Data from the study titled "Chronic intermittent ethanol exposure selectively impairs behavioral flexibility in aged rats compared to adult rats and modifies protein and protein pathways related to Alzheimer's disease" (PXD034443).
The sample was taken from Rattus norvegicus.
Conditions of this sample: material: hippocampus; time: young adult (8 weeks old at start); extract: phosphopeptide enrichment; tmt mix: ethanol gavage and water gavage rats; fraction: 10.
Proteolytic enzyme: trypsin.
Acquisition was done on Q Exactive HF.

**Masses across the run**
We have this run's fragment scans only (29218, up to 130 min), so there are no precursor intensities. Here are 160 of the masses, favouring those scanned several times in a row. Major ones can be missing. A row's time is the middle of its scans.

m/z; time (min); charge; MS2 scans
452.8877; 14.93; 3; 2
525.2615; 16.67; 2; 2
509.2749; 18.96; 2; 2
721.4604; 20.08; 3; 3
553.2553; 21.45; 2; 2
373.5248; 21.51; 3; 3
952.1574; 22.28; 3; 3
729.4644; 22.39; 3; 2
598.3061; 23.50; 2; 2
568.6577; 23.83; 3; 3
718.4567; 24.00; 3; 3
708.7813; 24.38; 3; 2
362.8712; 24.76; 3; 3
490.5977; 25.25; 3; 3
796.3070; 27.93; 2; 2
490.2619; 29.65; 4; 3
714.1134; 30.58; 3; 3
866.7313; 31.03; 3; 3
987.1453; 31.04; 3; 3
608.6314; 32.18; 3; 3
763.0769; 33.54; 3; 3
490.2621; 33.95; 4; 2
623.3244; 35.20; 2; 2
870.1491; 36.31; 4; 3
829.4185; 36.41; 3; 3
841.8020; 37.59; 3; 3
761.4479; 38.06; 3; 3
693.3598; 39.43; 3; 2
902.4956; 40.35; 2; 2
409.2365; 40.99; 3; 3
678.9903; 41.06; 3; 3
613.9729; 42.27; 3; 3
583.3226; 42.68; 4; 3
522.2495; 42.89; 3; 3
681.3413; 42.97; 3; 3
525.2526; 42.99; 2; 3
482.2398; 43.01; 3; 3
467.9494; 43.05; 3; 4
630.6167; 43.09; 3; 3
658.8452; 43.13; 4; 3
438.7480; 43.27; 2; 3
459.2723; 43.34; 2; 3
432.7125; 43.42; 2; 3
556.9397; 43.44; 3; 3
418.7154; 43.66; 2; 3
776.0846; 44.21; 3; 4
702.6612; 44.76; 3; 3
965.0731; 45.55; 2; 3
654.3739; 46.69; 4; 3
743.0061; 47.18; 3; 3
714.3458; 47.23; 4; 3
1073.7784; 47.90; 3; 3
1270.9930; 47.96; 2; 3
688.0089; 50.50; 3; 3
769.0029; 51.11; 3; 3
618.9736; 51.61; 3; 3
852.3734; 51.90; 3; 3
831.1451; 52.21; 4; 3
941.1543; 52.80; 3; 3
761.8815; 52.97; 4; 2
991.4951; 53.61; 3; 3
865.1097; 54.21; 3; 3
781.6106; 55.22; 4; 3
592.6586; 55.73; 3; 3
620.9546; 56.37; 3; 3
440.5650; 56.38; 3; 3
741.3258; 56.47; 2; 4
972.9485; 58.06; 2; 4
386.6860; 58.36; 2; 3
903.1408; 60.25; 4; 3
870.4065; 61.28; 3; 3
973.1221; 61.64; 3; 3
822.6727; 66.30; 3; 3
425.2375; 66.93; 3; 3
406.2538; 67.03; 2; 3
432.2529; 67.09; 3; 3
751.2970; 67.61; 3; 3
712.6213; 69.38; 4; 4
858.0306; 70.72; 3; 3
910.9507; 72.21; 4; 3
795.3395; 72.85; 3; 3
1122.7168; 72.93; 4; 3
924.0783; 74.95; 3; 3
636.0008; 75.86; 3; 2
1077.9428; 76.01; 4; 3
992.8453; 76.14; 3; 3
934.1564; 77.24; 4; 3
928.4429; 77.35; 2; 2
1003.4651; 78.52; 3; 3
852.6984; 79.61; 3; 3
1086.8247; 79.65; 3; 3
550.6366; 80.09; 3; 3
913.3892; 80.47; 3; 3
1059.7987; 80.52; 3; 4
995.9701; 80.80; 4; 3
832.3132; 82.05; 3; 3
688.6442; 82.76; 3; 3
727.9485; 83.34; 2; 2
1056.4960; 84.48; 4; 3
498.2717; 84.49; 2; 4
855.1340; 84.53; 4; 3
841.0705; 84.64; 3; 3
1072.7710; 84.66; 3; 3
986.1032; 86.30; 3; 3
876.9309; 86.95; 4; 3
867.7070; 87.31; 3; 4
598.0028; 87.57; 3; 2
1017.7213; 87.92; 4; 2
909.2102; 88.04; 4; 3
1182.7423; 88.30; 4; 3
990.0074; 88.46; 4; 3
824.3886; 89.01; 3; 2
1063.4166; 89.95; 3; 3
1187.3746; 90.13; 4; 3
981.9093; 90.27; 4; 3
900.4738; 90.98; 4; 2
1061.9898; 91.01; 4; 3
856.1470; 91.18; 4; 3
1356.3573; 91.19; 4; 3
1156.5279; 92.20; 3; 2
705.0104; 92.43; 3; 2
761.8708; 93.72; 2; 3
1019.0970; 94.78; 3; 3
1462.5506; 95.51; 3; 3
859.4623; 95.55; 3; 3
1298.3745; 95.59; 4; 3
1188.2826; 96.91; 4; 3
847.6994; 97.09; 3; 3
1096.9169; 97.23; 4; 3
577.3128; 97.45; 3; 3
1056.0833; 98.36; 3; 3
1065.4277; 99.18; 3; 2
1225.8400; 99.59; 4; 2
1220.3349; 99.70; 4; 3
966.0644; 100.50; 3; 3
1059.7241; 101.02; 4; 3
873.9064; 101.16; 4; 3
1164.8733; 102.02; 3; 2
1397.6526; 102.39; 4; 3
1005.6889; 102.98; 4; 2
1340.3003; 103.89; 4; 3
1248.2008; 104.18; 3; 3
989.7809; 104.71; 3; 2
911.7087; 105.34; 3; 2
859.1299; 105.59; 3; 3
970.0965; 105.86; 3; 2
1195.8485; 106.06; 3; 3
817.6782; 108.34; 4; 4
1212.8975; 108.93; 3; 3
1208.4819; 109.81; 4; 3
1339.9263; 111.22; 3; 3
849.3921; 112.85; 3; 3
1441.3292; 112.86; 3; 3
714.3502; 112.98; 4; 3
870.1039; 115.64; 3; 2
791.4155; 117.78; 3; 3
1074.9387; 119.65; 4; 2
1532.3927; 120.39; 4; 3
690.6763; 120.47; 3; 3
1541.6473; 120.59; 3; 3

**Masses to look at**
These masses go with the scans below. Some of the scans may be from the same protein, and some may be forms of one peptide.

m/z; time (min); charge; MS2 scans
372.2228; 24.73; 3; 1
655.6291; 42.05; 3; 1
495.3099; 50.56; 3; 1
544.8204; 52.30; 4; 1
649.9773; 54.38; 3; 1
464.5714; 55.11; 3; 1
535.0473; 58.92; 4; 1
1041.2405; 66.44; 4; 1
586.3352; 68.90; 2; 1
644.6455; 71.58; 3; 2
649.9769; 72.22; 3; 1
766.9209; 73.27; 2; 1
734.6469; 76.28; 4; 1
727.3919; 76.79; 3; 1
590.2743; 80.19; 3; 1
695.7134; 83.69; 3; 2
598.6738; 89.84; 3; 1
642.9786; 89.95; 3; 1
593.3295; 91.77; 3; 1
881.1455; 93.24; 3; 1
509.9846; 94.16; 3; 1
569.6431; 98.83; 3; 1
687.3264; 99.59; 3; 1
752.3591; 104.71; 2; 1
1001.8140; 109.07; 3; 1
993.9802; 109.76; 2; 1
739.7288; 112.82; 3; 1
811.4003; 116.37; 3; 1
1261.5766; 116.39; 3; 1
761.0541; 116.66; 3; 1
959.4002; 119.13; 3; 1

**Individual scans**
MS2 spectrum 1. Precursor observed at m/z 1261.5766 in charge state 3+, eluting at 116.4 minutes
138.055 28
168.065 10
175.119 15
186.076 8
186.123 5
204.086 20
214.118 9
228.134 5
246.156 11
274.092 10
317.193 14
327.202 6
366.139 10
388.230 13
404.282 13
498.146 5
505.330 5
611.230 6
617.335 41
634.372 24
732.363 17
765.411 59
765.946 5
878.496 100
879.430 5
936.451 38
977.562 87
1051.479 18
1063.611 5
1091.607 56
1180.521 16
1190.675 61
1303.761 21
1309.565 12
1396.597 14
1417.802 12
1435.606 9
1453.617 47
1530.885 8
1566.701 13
Proposed peptide: [+304.2071]-VTEMLVNVLNIC[+57.0215]S[+79.9663]DDELGSEEDGFDGATAAAR (99%)
Ions assigned:
175.119 y1
186.123 internal VN-CO
214.118 internal VN
228.134 internal LN
246.156 y2
317.193 y3
327.202 internal LVN
388.230 y4
404.282 b1
505.330 b2
617.335 y7
634.372 b3
732.363 y8
765.411 b4
878.496 b5
879.430 y9
936.451 y10
977.562 b6
1051.479 y11
1063.611 a7
1091.607 b7
1180.521 y12
1190.675 b8
1303.761 b9
1309.565 y13
1396.597 y14
1417.802 b10
1435.606 y15-H2O
1453.617 y15
1530.885 b11
1566.701 y16

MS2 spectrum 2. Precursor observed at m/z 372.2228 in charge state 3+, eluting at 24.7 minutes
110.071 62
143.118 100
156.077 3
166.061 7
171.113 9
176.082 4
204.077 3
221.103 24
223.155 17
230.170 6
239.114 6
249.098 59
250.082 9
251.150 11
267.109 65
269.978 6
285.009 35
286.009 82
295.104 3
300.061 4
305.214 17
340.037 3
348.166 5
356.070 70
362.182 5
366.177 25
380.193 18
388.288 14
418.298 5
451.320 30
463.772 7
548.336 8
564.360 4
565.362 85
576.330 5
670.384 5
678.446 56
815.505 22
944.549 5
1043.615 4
Proposed peptide: AVEHINK[+304.2071] (99%)
Ions assigned:
110.071 imm H
143.118 a2
171.113 b2
223.155 internal HI-CO
239.114 internal EH-CO
249.098 internal EH-H2O
251.150 internal HI
267.109 internal EH
305.214 intact tag
348.166 internal VEH-H2O
362.182 internal EHI-H2O
366.177 internal VEH
380.193 internal EHI
451.320 y1
463.772 y5-H2O^2+
548.336 y2-NH3
565.362 y2
678.446 y3
815.505 y4
944.549 y5
1043.615 y6

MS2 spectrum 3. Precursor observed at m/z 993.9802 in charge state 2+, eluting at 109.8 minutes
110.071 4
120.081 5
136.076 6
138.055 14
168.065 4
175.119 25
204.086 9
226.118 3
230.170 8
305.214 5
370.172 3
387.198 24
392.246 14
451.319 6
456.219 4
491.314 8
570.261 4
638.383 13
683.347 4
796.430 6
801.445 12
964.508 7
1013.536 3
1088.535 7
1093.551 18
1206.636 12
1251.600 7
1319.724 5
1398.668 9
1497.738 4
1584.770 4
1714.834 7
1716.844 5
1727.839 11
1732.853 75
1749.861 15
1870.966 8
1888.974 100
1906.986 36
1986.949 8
Proposed peptide: [+304.2071]-SVFYYEILNS[+79.9663]PDR (99%)
Ions assigned:
120.081 imm F
136.076 imm Y
175.119 y1
305.214 intact tag
370.172 y3-NH3
387.198 y3
392.246 b1
456.219 y4-H3PO4
491.314 b2
570.261 y5-H3PO4
638.383 b3
683.347 y6-H3PO4
796.430 y7-H3PO4
801.445 b4
964.508 b5
1088.535 y9-H3PO4
1093.551 b6
1206.636 b7
1251.600 y10-H3PO4
1319.724 b8
1398.668 y11-H3PO4
1497.738 y12-H3PO4
1986.949 p

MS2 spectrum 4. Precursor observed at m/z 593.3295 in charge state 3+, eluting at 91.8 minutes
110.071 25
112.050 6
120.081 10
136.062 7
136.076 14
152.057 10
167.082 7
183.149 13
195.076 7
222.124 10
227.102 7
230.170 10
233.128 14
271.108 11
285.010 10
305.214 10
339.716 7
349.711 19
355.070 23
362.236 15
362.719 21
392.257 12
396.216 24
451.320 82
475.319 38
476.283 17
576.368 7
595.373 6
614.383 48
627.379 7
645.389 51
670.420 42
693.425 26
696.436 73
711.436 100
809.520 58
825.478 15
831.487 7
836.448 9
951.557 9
Proposed peptide: [+304.2071]-GLTS[+79.9663]PINPYK[+304.2071] (99%)
Ions assigned:
136.076 imm Y
305.214 intact tag
362.236 b1
451.320 y1
475.319 b2
576.368 b3
614.383 y2
645.389 b4-H3PO4
693.425 y3-H2O
711.436 y3
825.478 y4

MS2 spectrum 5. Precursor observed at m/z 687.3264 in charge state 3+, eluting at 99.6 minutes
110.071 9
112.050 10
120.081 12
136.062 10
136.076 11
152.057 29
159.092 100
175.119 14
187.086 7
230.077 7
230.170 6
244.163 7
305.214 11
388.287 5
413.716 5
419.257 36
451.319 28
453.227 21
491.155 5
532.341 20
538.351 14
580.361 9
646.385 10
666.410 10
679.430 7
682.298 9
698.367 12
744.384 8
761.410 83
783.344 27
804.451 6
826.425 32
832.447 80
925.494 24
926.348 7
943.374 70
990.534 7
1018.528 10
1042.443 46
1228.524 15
Proposed peptide: [+304.2071]-NINDAWVC[+57.0215]TNDMFR (99%)
Ions assigned:
120.081 imm F
159.092 imm W
175.119 y1
230.077 internal ND
305.214 intact tag
419.257 b1
453.227 y3
491.155 internal C[+57.0215]TND
532.341 b2
646.385 b3
682.298 y5
744.384 b4-NH3
761.410 b4
783.344 y6
804.451 a5
832.447 b5
926.348 y7-NH3
943.374 y7
990.534 a6
1018.528 b6
1042.443 y8
1228.524 y9

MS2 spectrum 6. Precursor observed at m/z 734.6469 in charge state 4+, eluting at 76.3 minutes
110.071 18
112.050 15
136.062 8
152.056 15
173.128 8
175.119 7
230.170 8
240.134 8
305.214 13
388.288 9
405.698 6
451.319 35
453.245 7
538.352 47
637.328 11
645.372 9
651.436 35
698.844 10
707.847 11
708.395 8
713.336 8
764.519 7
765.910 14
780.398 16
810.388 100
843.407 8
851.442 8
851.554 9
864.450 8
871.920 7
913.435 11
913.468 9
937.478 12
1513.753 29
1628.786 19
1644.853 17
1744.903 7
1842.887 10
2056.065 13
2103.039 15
Proposed peptide: [+304.2071]-HRHPSLASS[+79.9663]GVN[+0.9840]GGTQLSILSK[+304.2071] (90%)
Ions assigned:
110.071 imm H
305.214 intact tag
451.319 y1
538.352 y2
651.436 y3
698.844 b10-H2O^2+
707.847 b10^2+
708.395 b11-H3PO4^2+
764.519 y4
765.910 b12-H3PO4^2+
843.407 b13^2+
851.554 y5
864.450 y14-H2O^2+
871.920 b14^2+
913.435 b15-H2O^2+
937.478 b16-H3PO4^2+
1513.753 b11
1628.786 b12
1644.853 b14-H3PO4

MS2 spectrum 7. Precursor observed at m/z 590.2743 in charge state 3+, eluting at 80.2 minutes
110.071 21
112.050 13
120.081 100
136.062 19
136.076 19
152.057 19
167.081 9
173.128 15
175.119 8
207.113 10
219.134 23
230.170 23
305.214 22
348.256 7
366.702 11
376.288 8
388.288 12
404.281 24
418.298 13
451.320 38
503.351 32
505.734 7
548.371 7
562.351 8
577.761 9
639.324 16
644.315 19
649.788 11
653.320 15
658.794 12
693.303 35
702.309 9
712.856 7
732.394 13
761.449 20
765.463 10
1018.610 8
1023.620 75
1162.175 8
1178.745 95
Proposed peptide: no reliable match

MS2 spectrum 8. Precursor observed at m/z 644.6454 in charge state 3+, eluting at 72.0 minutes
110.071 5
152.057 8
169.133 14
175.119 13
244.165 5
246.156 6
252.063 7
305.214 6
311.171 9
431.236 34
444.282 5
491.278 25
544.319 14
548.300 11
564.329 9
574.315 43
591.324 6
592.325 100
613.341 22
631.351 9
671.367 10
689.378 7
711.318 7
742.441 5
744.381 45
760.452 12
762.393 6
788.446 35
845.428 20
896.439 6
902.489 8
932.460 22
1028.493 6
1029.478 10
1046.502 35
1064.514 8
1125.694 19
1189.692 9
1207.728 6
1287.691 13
Proposed peptide: [+304.2071]-GETPVNSTMS[+79.9663]IGQAR (90%); [+304.2071]-GETPVNST[+79.9663]MSIGQAR (10%)
The peaks do not settle the modification site.
Ions assigned, taking the likeliest candidate:
175.119 y1
246.156 y2
305.214 intact tag
311.171 internal PVN
431.236 y4
491.278 b2
544.319 y5
564.329 a3
574.315 b3-H2O
592.325 b3
613.341 y6-H3PO4
671.367 b4-H2O
689.378 b4
711.318 y6
744.381 y7-H3PO4
760.452 a5
788.446 b5
845.428 y8-H3PO4
902.489 b6
932.460 y9-H3PO4
1046.502 y10-H3PO4

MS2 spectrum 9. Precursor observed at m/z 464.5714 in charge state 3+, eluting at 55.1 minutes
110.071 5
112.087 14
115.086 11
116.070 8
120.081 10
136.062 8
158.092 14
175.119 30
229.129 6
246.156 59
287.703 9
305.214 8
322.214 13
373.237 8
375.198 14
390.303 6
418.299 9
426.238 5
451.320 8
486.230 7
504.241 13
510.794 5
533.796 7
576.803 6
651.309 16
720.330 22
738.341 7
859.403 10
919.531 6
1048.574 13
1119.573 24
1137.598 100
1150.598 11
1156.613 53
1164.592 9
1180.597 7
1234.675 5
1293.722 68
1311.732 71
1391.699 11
Proposed peptide: [+304.2071]-IRS[+79.9663]FEEAR (99%)
Ions assigned:
112.087 imm R-NH3
120.081 imm F
158.092 y1-NH3
175.119 y1
229.129 y2-NH3
246.156 y2
287.703 b2^2+
305.214 intact tag
322.214 b3-H3PO4^2+
375.198 y3
390.303 a1
418.299 b1
486.230 y4-H2O
504.241 y4
651.309 y5
720.330 y6-H3PO4
919.531 b5-H3PO4
1048.574 b6-H3PO4
1391.699 p

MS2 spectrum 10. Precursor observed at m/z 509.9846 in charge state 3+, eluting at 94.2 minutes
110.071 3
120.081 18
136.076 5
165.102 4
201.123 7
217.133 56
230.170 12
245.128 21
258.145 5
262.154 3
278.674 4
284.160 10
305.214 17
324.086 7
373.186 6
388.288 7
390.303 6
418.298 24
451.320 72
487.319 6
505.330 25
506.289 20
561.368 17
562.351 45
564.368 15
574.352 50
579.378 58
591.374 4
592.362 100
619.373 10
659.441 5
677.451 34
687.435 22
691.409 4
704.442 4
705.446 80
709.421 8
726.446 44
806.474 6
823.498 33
Proposed peptide: [+304.2071]-LSSLPFQK[+304.2071] (99%)
Ions assigned:
120.081 imm F
201.123 internal SL
217.133 internal PF-CO
245.128 internal PF
305.214 intact tag
373.186 internal PFQ
390.303 a1
418.298 b1
451.320 y1
487.319 b2-H2O
505.330 b2
561.368 y2-H2O
562.351 y2-NH3
564.368 a3
574.352 b3-H2O
579.378 y2
592.362 b3
677.451 a4
687.435 b4-H2O
705.446 b4
709.421 y3-NH3
726.446 y3
806.474 y4-NH3
823.498 y4

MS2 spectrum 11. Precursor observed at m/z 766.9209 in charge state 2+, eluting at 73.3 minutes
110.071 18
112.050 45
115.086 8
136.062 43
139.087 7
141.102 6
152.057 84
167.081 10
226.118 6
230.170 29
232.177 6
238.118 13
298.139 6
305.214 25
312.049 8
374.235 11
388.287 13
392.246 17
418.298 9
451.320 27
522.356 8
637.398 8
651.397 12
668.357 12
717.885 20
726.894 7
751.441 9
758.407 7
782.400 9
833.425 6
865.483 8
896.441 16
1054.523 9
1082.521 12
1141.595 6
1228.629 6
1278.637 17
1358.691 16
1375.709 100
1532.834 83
Proposed peptide: [+304.2071]-SFENNWK[+304.2071] (99%)
Ions assigned:
305.214 intact tag
392.246 b1
451.320 y1
637.398 y2
668.357 b3
751.441 y3
758.407 p-NH3^2+
782.400 b4
865.483 y4
896.441 b5
1054.523 a6
1082.521 b6
1141.595 y6
1532.834 p

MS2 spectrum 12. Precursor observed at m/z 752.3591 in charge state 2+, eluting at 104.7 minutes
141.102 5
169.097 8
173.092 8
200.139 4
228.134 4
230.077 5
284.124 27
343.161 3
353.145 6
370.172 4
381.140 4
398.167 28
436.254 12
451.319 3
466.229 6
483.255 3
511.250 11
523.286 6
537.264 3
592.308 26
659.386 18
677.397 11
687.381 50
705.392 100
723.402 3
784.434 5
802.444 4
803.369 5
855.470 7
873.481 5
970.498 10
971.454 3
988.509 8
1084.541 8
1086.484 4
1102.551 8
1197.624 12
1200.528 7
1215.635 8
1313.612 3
Proposed peptide: [+304.2071]-MSS[+79.9663]LPADNLAT (98%)
Ions assigned:
141.102 internal PA-CO
169.097 internal PA
173.092 y2-H2O
200.139 internal NL-CO
228.134 internal NL
230.077 internal DN
284.124 internal PAD
343.161 internal DNL
398.167 internal PADN
436.254 b1
511.250 internal PADNL
523.286 b2
592.308 b3-H3PO4
705.392 b4-H3PO4
802.444 b5-H3PO4
803.369 b4
873.481 b6-H3PO4
971.454 b6
988.509 b7-H3PO4
1086.484 b7
1102.551 b8-H3PO4
1200.528 b8
1215.635 b9-H3PO4
1313.612 b9

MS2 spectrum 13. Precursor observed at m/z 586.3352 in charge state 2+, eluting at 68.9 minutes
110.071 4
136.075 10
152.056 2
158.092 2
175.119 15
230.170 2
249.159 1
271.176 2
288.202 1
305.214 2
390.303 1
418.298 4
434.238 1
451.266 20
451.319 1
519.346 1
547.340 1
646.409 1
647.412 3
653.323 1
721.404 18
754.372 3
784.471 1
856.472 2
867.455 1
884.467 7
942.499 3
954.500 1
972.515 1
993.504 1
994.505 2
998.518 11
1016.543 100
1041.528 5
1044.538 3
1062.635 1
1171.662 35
Proposed peptide: [+304.2071]-LTSDYLR (95%); [+304.2071]-ITSDYLR (5%)
I/L variants: identical fragment masses.
Ions assigned, taking the likeliest candidate:
136.075 imm Y
158.092 y1-NH3
175.119 y1
271.176 y2-NH3
288.202 y2
305.214 intact tag
390.303 a1
418.298 b1
434.238 y3-NH3
451.266 y3
519.346 b2
653.323 y5
721.404 b4
754.372 y6
856.472 a5
884.467 b5
1171.662 p

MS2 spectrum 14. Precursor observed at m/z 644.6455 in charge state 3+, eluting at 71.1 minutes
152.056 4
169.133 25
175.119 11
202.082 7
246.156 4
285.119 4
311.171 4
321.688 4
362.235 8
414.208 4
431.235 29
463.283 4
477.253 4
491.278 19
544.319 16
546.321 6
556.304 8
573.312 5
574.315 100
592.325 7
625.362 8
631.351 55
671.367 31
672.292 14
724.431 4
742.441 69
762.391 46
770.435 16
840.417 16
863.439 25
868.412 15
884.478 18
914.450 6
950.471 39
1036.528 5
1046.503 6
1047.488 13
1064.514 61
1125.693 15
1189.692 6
Same precursor as scan 8. A modification may sit on another residue here, which would move the fragments between the two sites. Recurring here: scan 8's b2, y1, y2, y4 and y5.
Proposed peptide: [+304.2071]-GET[+79.9663]PVNSTMSIGQAR (99%)
Ions assigned:
175.119 y1
202.082 internal NS
246.156 y2
311.171 internal PVN
362.235 b1
414.208 y4-NH3
431.235 y4
463.283 a2
491.278 b2
544.319 y5
574.315 b3-H3PO4
631.351 y6
671.367 b4-H3PO4
672.292 b3
762.391 y7
770.435 b5-H3PO4
840.417 a5
863.439 y8
868.412 b5
884.478 b6-H3PO4
950.471 y9
1046.503 y10-H2O
1047.488 y10-NH3
1064.514 y10

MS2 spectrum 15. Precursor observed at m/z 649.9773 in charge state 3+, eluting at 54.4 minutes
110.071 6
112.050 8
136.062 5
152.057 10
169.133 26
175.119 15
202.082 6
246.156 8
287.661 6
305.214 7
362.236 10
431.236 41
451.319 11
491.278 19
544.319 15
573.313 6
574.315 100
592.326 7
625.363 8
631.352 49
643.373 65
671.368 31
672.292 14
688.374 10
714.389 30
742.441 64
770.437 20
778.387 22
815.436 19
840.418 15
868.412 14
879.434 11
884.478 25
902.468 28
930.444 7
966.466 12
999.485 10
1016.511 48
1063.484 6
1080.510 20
Relative to scan 14, this peptide measures about 16.00 Da heavier. Recurring here: that scan's b2, b3, b5, y1, y2, y4, y5 and y6. Shifted by that mass: that scan's y7 to 778.387, y8 to 879.434, y9 to 966.466, y10 to 1080.510.
Proposed peptide: [+304.2071]-GET[+79.9663]PVNSTM[+15.9949]SIGQAR (99%)
Ions assigned:
175.119 y1
202.082 internal NS
246.156 y2
305.214 intact tag
362.236 b1
431.236 y4
491.278 b2
544.319 y5
574.315 b3-H3PO4
631.352 y6
671.368 b4-H3PO4
672.292 b3
714.389 y7-CH4SO
770.437 b5-H3PO4
778.387 y7
815.436 y8-CH4SO
840.418 a5
868.412 b5
879.434 y8
884.478 b6-H3PO4
902.468 y9-CH4SO
966.466 y9
1016.511 y10-CH4SO
1063.484 y10-NH3
1080.510 y10

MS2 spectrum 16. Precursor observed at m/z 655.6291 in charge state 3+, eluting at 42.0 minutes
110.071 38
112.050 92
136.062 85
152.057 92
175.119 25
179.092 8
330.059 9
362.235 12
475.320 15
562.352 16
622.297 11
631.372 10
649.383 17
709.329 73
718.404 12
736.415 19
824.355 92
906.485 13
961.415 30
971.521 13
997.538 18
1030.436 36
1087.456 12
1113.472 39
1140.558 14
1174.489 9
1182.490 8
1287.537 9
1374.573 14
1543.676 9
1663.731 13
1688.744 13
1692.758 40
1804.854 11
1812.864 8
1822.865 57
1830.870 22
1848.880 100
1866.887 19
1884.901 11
Proposed peptide: [+304.2071]-GLSSSTS[+79.9663]HDSSC[+57.0215]SLR (90%); [+304.2071]-GLSSST[+79.9663]SHDSSC[+57.0215]SLR (5%)
The peaks do not settle the modification site.
Ions assigned, taking the likeliest candidate:
110.071 imm H
175.119 y1
362.235 b1
475.320 b2
562.352 b3
622.297 y5
631.372 b4-H2O
649.383 b4
709.329 y6
718.404 b5-H2O
736.415 b5
824.355 y7
906.485 b7-H3PO4
961.415 y8
1030.436 y9-H3PO4

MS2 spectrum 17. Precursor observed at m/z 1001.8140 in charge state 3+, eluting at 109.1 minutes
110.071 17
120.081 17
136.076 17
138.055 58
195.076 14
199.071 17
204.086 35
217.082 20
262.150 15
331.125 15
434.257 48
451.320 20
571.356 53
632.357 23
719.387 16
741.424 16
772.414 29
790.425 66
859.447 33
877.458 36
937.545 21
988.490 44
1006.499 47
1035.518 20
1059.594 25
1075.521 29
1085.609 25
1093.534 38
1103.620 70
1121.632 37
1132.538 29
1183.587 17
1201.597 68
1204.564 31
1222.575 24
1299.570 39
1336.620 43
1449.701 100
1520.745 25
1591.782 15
Proposed peptide: [+304.2071]-EPTSASESENIAAIPS[+79.9663]PVTS[+79.9663]PVLSR (85%); [+304.2071]-EPTSASESENIAAIPS[+79.9663]PVT[+79.9663]SPVLSR (15%)
The peaks do not settle the modification site.
Ions assigned, taking the likeliest candidate:
199.071 internal SE-H2O
217.082 internal SE
262.150 y2
331.125 internal SEN
434.257 b1
571.356 y5
632.357 b3
719.387 b4
741.424 y7-H3PO4
772.414 b5-H2O
790.425 b5
859.447 b6-H2O
877.458 b6
937.545 y9-H3PO4
988.490 b7-H2O
1006.499 b7
1035.518 y9
1075.521 b8-H2O
1093.534 b8
1201.597 y11-H3PO4
1204.564 b9-H2O
1222.575 b9
1299.570 y11
1336.620 b10
1449.701 b11
1520.745 b12
1591.782 b13

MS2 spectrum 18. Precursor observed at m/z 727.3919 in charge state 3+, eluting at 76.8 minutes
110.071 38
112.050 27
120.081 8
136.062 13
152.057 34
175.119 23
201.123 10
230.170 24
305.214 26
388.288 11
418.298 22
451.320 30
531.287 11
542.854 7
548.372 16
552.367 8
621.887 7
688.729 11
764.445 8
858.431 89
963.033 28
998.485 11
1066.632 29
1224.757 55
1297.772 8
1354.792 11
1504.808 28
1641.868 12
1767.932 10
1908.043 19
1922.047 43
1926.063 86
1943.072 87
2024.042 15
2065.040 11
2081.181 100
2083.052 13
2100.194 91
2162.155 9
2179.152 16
Proposed peptide: [+304.2071]-ISFK[+304.2071]GT[+79.9663]PTEEQVR (90%)
Ions assigned:
120.081 imm F
175.119 y1
305.214 intact tag
418.298 b1
531.287 y4
542.854 b4^2+
858.431 y7
998.485 y9-H3PO4
1224.757 b6-H3PO4

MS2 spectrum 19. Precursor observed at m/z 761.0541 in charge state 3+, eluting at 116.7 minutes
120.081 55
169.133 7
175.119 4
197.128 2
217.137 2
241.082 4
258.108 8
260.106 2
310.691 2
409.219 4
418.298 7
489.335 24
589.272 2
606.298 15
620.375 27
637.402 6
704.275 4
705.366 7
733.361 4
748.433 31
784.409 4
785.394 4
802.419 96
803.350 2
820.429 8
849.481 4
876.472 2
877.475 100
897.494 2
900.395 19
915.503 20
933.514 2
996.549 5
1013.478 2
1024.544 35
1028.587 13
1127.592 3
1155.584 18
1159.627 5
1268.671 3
Proposed peptide: [+304.2071]-LAMQEFMILPVGAS[+79.9663]SFR (95%)
Ions assigned:
120.081 imm F
169.133 internal PV-CO
175.119 y1
197.128 internal PV
258.108 internal QE
260.106 internal MQ
409.219 y3
418.298 b1
489.335 b2
606.298 y6-H3PO4
620.375 b3
704.275 y6
705.366 y7-H3PO4
748.433 b4
802.419 y8-H3PO4
803.350 y7
849.481 a5
877.475 b5
900.395 y8
915.503 y9-H3PO4
996.549 a6
1013.478 y9
1024.544 b6
1028.587 y10-H3PO4
1127.592 a7
1155.584 b7
1159.627 y11-H3PO4
1268.671 b8

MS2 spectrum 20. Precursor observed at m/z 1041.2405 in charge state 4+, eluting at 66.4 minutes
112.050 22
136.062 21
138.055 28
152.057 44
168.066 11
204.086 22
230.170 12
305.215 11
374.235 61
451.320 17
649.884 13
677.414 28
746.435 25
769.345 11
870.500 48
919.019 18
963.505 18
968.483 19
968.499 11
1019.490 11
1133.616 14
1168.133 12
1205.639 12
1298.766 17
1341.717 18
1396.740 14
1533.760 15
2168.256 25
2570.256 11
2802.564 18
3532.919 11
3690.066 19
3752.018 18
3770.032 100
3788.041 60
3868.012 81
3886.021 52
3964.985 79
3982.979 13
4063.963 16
Proposed peptide: no confident match

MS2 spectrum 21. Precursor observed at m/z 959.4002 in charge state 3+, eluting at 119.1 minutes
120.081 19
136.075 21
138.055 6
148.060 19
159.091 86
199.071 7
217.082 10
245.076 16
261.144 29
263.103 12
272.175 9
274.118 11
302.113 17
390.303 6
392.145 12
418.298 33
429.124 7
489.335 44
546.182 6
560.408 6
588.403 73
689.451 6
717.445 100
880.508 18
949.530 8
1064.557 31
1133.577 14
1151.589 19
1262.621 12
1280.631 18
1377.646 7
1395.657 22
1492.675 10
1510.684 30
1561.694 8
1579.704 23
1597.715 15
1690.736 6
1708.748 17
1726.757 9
Proposed peptide: [+304.2071]-IAVEYS[+79.9663]DSEDDSEFDEVDWLE (80%); [+304.2071]-IAVEYSDS[+79.9663]EDDSEFDEVDWLE (15%)
The peaks do not settle the modification site.
Ions assigned, taking the likeliest candidate:
120.081 imm F
136.075 imm Y
148.060 y1
159.091 imm W
199.071 internal SE-H2O
217.082 internal SE
245.076 internal ED
261.144 y2
263.103 internal FD
274.118 internal DW-CO
302.113 internal DW
390.303 a1
392.145 internal EFD
418.298 b1
489.335 b2
560.408 a3
588.403 b3
689.451 a4
717.445 b4
880.508 b5
949.530 b6-H3PO4
1064.557 b7-H3PO4
1151.589 b8-H3PO4
1280.631 b9-H3PO4
1395.657 b10-H3PO4
1510.684 b11-H3PO4
1597.715 b12-H3PO4
1726.757 b13-H3PO4

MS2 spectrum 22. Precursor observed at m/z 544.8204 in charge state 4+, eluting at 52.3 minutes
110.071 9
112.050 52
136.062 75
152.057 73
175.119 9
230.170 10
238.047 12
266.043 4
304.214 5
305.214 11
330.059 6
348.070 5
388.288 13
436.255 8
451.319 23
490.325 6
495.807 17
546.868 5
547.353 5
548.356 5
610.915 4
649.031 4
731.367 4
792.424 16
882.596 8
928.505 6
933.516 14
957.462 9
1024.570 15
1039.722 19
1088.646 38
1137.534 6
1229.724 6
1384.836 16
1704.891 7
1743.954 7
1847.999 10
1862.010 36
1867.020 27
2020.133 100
Proposed peptide: [+304.2071]-MLQDTEDK[+304.2071]RK[+304.2071] (90%)
Ions assigned:
304.214 y2^2+
305.214 intact tag
436.255 b1
451.319 y1
792.424 b4
1039.722 y3
1137.534 b7
1384.836 y6

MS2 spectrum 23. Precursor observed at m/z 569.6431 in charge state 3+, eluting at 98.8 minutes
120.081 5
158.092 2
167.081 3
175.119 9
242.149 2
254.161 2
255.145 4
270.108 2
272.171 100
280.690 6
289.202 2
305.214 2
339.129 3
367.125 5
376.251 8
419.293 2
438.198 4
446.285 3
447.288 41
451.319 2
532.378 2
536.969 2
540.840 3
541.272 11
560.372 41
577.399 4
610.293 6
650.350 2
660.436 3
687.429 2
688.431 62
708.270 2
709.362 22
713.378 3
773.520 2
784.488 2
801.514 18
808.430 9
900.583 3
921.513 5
Proposed peptide: [+304.2071]-AALQLVVS[+79.9663]PGDPR (99%)
Ions assigned:
158.092 y1-NH3
175.119 y1
242.149 internal LQ
254.161 y2-H2O
255.145 y2-NH3
270.108 internal PGD
272.171 y2
305.214 intact tag
376.251 b1
419.293 a2
447.288 b2
532.378 a3
541.272 y5
560.372 b3
610.293 y6-H3PO4
660.436 a4
688.431 b4
708.270 y6
709.362 y7-H3PO4
773.520 a5
784.488 b5-NH3
801.514 b5
808.430 y8-H3PO4
900.583 b6
921.513 y9-H3PO4

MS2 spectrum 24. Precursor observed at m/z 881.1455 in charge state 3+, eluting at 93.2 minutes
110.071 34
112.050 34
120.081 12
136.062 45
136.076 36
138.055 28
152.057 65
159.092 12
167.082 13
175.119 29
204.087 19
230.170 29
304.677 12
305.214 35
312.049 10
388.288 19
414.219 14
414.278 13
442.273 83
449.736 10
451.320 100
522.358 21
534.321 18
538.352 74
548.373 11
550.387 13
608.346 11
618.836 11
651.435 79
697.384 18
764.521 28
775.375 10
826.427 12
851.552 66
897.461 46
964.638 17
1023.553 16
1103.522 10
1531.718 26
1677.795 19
Compared with scan 6, the neutral mass is about 294.14 Da lighter. Recurring here: that scan's y1, y2, y3, y4 and y5.
Proposed peptide: [+304.2071]-HPS[+79.9663]LASSGVNGGTQLSILSK[+304.2071] (85%); [+304.2071]-HPSLAS[+79.9663]SGVNGGTQLSILSK[+304.2071] (10%)
The peaks do not settle the modification site.
Ions assigned, taking the likeliest candidate:
110.071 imm H
304.677 b3-H3PO4^2+
305.214 intact tag
414.278 a1
442.273 b1
451.320 y1
538.352 y2
608.346 b3-H3PO4
618.836 b10-H3PO4^2+
651.435 y3
764.521 y4
775.375 b13^2+
851.552 y5
964.638 y6
1023.553 b8-H3PO4
1103.522 b8-H2O
1531.718 b13-H2O
1677.795 b14

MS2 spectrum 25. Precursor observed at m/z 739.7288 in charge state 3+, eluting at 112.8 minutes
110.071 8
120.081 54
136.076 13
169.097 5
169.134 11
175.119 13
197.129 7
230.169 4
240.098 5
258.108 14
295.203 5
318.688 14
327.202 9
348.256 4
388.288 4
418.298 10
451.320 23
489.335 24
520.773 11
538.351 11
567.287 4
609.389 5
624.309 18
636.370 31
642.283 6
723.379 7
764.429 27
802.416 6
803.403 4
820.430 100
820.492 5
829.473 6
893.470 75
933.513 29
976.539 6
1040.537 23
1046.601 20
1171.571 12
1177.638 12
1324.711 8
Relative to scan 19, this peptide measures about 63.98 Da lighter. Shared peaks include that scan's b1, b2 and y1.
Proposed peptide: [+304.2071]-LAM[+15.9949]QEFMILPVGASSFR (99%)
Ions assigned:
120.081 imm F
169.134 internal PV-CO
175.119 y1
197.129 internal PV
240.098 internal QE-H2O
258.108 internal QE
418.298 b1
489.335 b2
567.287 y5
624.309 y6
636.370 b3
723.379 y7
764.429 b4
802.416 y8-H2O
803.403 y8-NH3
820.430 y8
829.473 b5-CH4SO
893.470 b5
933.513 y9
976.539 b6-CH4SO
1040.537 b6
1046.601 y10
1171.571 b7
1177.638 y11
1324.711 y12

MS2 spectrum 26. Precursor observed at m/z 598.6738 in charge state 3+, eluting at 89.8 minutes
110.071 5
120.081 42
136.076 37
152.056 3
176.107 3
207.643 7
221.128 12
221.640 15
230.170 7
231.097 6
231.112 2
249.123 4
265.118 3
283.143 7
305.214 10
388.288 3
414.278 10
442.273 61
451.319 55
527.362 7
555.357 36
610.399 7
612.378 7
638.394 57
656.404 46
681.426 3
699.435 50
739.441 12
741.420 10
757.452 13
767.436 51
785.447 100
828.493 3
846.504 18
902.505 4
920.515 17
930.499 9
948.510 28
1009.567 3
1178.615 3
Proposed peptide: [+304.2071]-HLTEYFTFK[+304.2071] (99%)
Ions assigned:
110.071 imm H
120.081 imm F
136.076 imm Y
221.128 internal FT-CO
221.640 b1^2+
231.097 internal TE
231.112 internal FT-H2O
249.123 internal FT
305.214 intact tag
414.278 a1
442.273 b1
451.319 y1
527.362 a2
555.357 b2
638.394 b3-H2O
656.404 b3
681.426 y3-H2O
699.435 y3
757.452 a4
767.436 b4-H2O
785.447 b4
828.493 y4-H2O
846.504 y4
920.515 a5
930.499 b5-H2O
948.510 b5
1009.567 y5
1178.615 b7-H2O

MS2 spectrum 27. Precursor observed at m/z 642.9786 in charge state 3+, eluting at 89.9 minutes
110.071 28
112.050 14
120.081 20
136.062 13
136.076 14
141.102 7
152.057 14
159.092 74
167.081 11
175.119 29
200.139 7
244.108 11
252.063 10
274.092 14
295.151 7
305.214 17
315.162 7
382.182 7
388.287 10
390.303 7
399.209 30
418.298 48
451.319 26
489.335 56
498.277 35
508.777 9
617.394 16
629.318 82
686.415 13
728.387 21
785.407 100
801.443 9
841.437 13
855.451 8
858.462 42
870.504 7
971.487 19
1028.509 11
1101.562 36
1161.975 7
Proposed peptide: [+304.2071]-LAQS[+79.9663]N[+0.9840]GWGVMVSHR (90%)
Ions assigned:
110.071 imm H
159.092 imm W
175.119 y1
244.108 internal GW
295.151 y2-NH3
305.214 intact tag
315.162 y5^2+
382.182 y3-NH3
390.303 a1
399.209 y3
418.298 b1
489.335 b2
498.277 y4
617.394 b3
629.318 y5
686.415 b4-H3PO4
728.387 y6
785.407 y7
801.443 b5-H3PO4
858.462 b6-H3PO4
971.487 y8
1028.509 y9
1101.562 b8-H3PO4

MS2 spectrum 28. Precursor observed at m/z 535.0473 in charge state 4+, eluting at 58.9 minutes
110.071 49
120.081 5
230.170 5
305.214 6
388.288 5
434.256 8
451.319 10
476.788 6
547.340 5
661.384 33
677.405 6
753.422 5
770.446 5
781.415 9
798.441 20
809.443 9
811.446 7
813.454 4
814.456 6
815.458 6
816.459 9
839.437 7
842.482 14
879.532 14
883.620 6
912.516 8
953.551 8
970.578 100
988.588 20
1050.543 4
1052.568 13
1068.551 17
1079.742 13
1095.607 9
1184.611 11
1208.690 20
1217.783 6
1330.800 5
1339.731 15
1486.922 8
Proposed peptide: [+304.2071]-ELNHMLTDTGNRK[+304.2071] (99%)
Ions assigned:
110.071 imm H
305.214 intact tag
434.256 b1
451.319 y1
547.340 b2
661.384 b3
770.446 a4
781.415 b4-NH3
798.441 b4
879.532 y5
1095.607 y7
1208.690 y8
1339.731 y9

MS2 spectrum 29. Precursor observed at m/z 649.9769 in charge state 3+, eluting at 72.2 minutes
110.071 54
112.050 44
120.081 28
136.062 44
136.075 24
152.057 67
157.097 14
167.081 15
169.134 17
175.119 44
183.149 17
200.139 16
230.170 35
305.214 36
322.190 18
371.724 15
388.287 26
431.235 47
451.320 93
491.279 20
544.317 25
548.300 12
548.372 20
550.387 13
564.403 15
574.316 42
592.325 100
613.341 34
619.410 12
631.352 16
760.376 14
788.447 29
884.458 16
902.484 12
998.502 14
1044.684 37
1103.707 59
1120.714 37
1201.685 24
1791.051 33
Proposed peptide: [+304.2071]-GETPVNSTM[+15.9949]S[+79.9663]IGQAR (45%); [+304.2071]-GETPVNS[+79.9663]TM[+15.9949]SIGQAR (30%); [+304.2071]-GETPVNST[+79.9663]M[+15.9949]SIGQAR (20%)
The peaks do not settle the modification site.
Ions assigned, taking the likeliest candidate:
175.119 y1
305.214 intact tag
431.235 y4
491.279 b2
544.317 y5
574.316 b3-H2O
592.325 b3
613.341 y6-H3PO4
760.376 y7-H3PO4
788.447 b5
902.484 b6

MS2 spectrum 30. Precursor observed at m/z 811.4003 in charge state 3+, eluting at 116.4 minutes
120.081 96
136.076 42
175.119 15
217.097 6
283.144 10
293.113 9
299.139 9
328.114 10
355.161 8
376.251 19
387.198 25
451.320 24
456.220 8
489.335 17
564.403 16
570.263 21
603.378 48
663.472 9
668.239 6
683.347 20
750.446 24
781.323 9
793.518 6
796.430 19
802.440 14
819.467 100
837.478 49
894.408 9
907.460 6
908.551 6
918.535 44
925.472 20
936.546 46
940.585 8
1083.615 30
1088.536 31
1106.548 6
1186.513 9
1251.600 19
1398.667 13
Compared with scan 3, this peptide measures about 445.23 Da heavier. The peaks in common include that scan's y1 and y3. Moved by the same mass: that scan's b1 to 837.478 (b5 here), b2 to 936.546 (b6 here), b3 to 1083.615 (b7 here).
Proposed peptide: [+304.2071]-ALNFSVFYYEILNS[+79.9663]PDR (99%)
Ions assigned:
120.081 imm F
136.076 imm Y
175.119 y1
293.113 internal YE
376.251 b1
387.198 y3
456.220 y4-H3PO4
489.335 b2
570.263 y5-H3PO4
603.378 b3
668.239 y5
683.347 y6-H3PO4
750.446 b4
781.323 y6
796.430 y7-H3PO4
819.467 b5-H2O
837.478 b5
894.408 y7
908.551 a6
918.535 b6-H2O
925.472 y8-H3PO4
936.546 b6
1083.615 b7
1088.536 y9-H3PO4
1186.513 y9
1251.600 y10-H3PO4
1398.667 y11-H3PO4

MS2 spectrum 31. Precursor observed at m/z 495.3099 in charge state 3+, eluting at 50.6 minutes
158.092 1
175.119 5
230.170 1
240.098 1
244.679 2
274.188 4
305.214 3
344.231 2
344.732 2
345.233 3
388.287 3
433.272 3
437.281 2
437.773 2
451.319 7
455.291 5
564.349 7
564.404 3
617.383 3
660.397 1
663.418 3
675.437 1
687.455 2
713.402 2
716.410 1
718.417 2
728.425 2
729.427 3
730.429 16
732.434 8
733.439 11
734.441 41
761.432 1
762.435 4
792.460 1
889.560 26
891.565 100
Proposed peptide: K[+304.2071]MVEQLK[+304.2071] (80%); [+304.2071]-KMVEQLK[+304.2071] (5%)
The peaks do not settle the modification site.
Ions assigned, taking the likeliest candidate:
305.214 intact tag
451.319 y1
564.349 b2
564.404 y2
663.418 b3
675.437 y3-NH3
792.460 b4

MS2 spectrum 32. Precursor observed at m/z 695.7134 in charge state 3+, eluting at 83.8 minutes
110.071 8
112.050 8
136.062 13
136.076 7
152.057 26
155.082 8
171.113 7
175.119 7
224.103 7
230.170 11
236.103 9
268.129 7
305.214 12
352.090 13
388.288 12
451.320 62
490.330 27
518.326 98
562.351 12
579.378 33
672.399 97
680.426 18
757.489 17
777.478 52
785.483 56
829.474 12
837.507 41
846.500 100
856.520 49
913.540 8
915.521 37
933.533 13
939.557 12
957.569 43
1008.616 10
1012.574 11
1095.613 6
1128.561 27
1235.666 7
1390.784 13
Proposed peptide: [+304.2071]-NVPGLATPSS[+79.9663]PTQK[+304.2071] (95%); [+304.2071]-NVPGLATPS[+79.9663]SPTQK[+304.2071] (5%)
The peaks do not settle the modification site.
Ions assigned, taking the likeliest candidate:
155.082 internal PG
171.113 internal GL
305.214 intact tag
352.090 internal PSS[+79.9663]
451.320 y1
490.330 a2
518.326 b2
562.351 y2-NH3
579.378 y2
672.399 b4
680.426 y3
757.489 a5
777.478 y4
785.483 b5
846.500 y5-H3PO4
856.520 b6
933.533 y6-H3PO4
939.557 b7-H2O
957.569 b7
1128.561 y7

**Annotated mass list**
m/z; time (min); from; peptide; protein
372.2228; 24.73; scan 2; AVEHINK[+304.2071]; Eno1 (or a close relative)
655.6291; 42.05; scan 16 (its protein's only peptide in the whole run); [+304.2071]-GLSSSTS[+79.9663]HDSSC[+57.0215]SLR (site uncertain); Sun1 (rests on one peptide)
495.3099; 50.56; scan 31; K[+304.2071]MVEQLK[+304.2071] (site uncertain); Gng3
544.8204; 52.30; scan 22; [+304.2071]-MLQDTEDK[+304.2071]RK[+304.2071]; Wasf1
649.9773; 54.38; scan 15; [+304.2071]-GET[+79.9663]PVNSTM[+15.9949]SIGQAR; Gng3
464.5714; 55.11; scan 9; [+304.2071]-IRS[+79.9663]FEEAR; a variant or close relative of Ppp3ca
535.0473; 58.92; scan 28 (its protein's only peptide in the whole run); [+304.2071]-ELNHMLTDTGNRK[+304.2071]; S100a16 (rests on one peptide)
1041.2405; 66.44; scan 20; unknown; -
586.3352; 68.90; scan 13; [+304.2071]-LTSDYLR; Hapln1 (or a close relative)
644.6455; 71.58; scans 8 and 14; [+304.2071]-GET[+79.9663]PVNSTMSIGQAR; Gng3
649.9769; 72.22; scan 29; [+304.2071]-GETPVNSTM[+15.9949]S[+79.9663]IGQAR (site uncertain); Gng3
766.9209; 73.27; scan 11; [+304.2071]-SFENNWK[+304.2071]; Pfkl
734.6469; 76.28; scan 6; [+304.2071]-HRHPSLASS[+79.9663]GVN[+0.9840]GGTQLSILSK[+304.2071]; Adcyap1r1
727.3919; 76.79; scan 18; [+304.2071]-ISFK[+304.2071]GT[+79.9663]PTEEQVR; Rasal1
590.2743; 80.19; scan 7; unknown; -
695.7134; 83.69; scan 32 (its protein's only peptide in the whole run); [+304.2071]-NVPGLATPSS[+79.9663]PTQK[+304.2071] (site uncertain); Ppp6r2 (rests on one peptide)
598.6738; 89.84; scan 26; [+304.2071]-HLTEYFTFK[+304.2071]; Ppp3ca (or a close relative)
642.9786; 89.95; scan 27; [+304.2071]-LAQS[+79.9663]N[+0.9840]GWGVMVSHR; Eno1 (or a close relative)
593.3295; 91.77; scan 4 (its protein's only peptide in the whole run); [+304.2071]-GLTS[+79.9663]PINPYK[+304.2071]; Zeb2 (rests on one peptide)
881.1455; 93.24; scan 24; [+304.2071]-HPS[+79.9663]LASSGVNGGTQLSILSK[+304.2071] (site uncertain); Adcyap1r1
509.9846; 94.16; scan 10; [+304.2071]-LSSLPFQK[+304.2071]; Nutf2
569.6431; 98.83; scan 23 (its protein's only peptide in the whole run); [+304.2071]-AALQLVVS[+79.9663]PGDPR; Pak5 (rests on one peptide)
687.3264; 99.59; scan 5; [+304.2071]-NINDAWVC[+57.0215]TNDMFR; Nutf2
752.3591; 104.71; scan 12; [+304.2071]-MSS[+79.9663]LPADNLAT; Adcyap1r1
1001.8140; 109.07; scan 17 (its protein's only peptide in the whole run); [+304.2071]-EPTSASESENIAAIPS[+79.9663]PVTS[+79.9663]PVLSR (site uncertain); Ddhd1 (rests on one peptide)
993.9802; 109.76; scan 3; [+304.2071]-SVFYYEILNS[+79.9663]PDR; Ywhae
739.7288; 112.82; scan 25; [+304.2071]-LAM[+15.9949]QEFMILPVGASSFR; Eno1
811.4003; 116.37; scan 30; [+304.2071]-ALNFSVFYYEILNS[+79.9663]PDR; Ywhae
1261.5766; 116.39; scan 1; [+304.2071]-VTEMLVNVLNIC[+57.0215]S[+79.9663]DDELGSEEDGFDGATAAAR; Ppp3ca
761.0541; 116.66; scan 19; [+304.2071]-LAMQEFMILPVGAS[+79.9663]SFR; Eno1
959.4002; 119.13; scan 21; [+304.2071]-IAVEYS[+79.9663]DSEDDSEFDEVDWLE (site uncertain); Wasf1

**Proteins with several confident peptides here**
- Scans 1, 9 and 26: 3 peptides of Protein phosphatase 3 catalytic subunit alpha (Ppp3ca, P63329) or of its close relatives.
- Scans 2, 19, 25 and 27: 3 peptides of Alpha-enolase (Eno1, P04764). These scans cover residues 65-71, 163-179 and 359-372 of its 434 residues. 2 of the peptides could also come from a close relative.
- Scans 3 and 30: 2 peptides of 14-3-3 protein epsilon (Ywhae, P62260). These scans cover residues 174-190 of its 255 residues.
- Scans 5 and 10: 2 peptides of Nuclear transport factor 2 (Nutf2, P61972). These scans cover residues 56-63 and 107-120 of its 127 residues.
- Scans 6, 12 and 24: 3 peptides of Pituitary adenylate cyclase-activating polypeptide type I receptor (Adcyap1r1, P32215). These scans cover residues 485-506 and 513-523 of its 523 residues.
- Scans 8, 14, 15, 29 and 31: 2 peptides of Guanine nucleotide-binding protein subunit gamma (Gng3, A6HZV1). These scans cover residues 3-24 of its 75 residues.
- Scans 21 and 22: 2 peptides of Actin-binding protein WASF1 (Wasf1, Q5BJU7). These scans cover residues 165-174 and 539-559 of its 559 residues.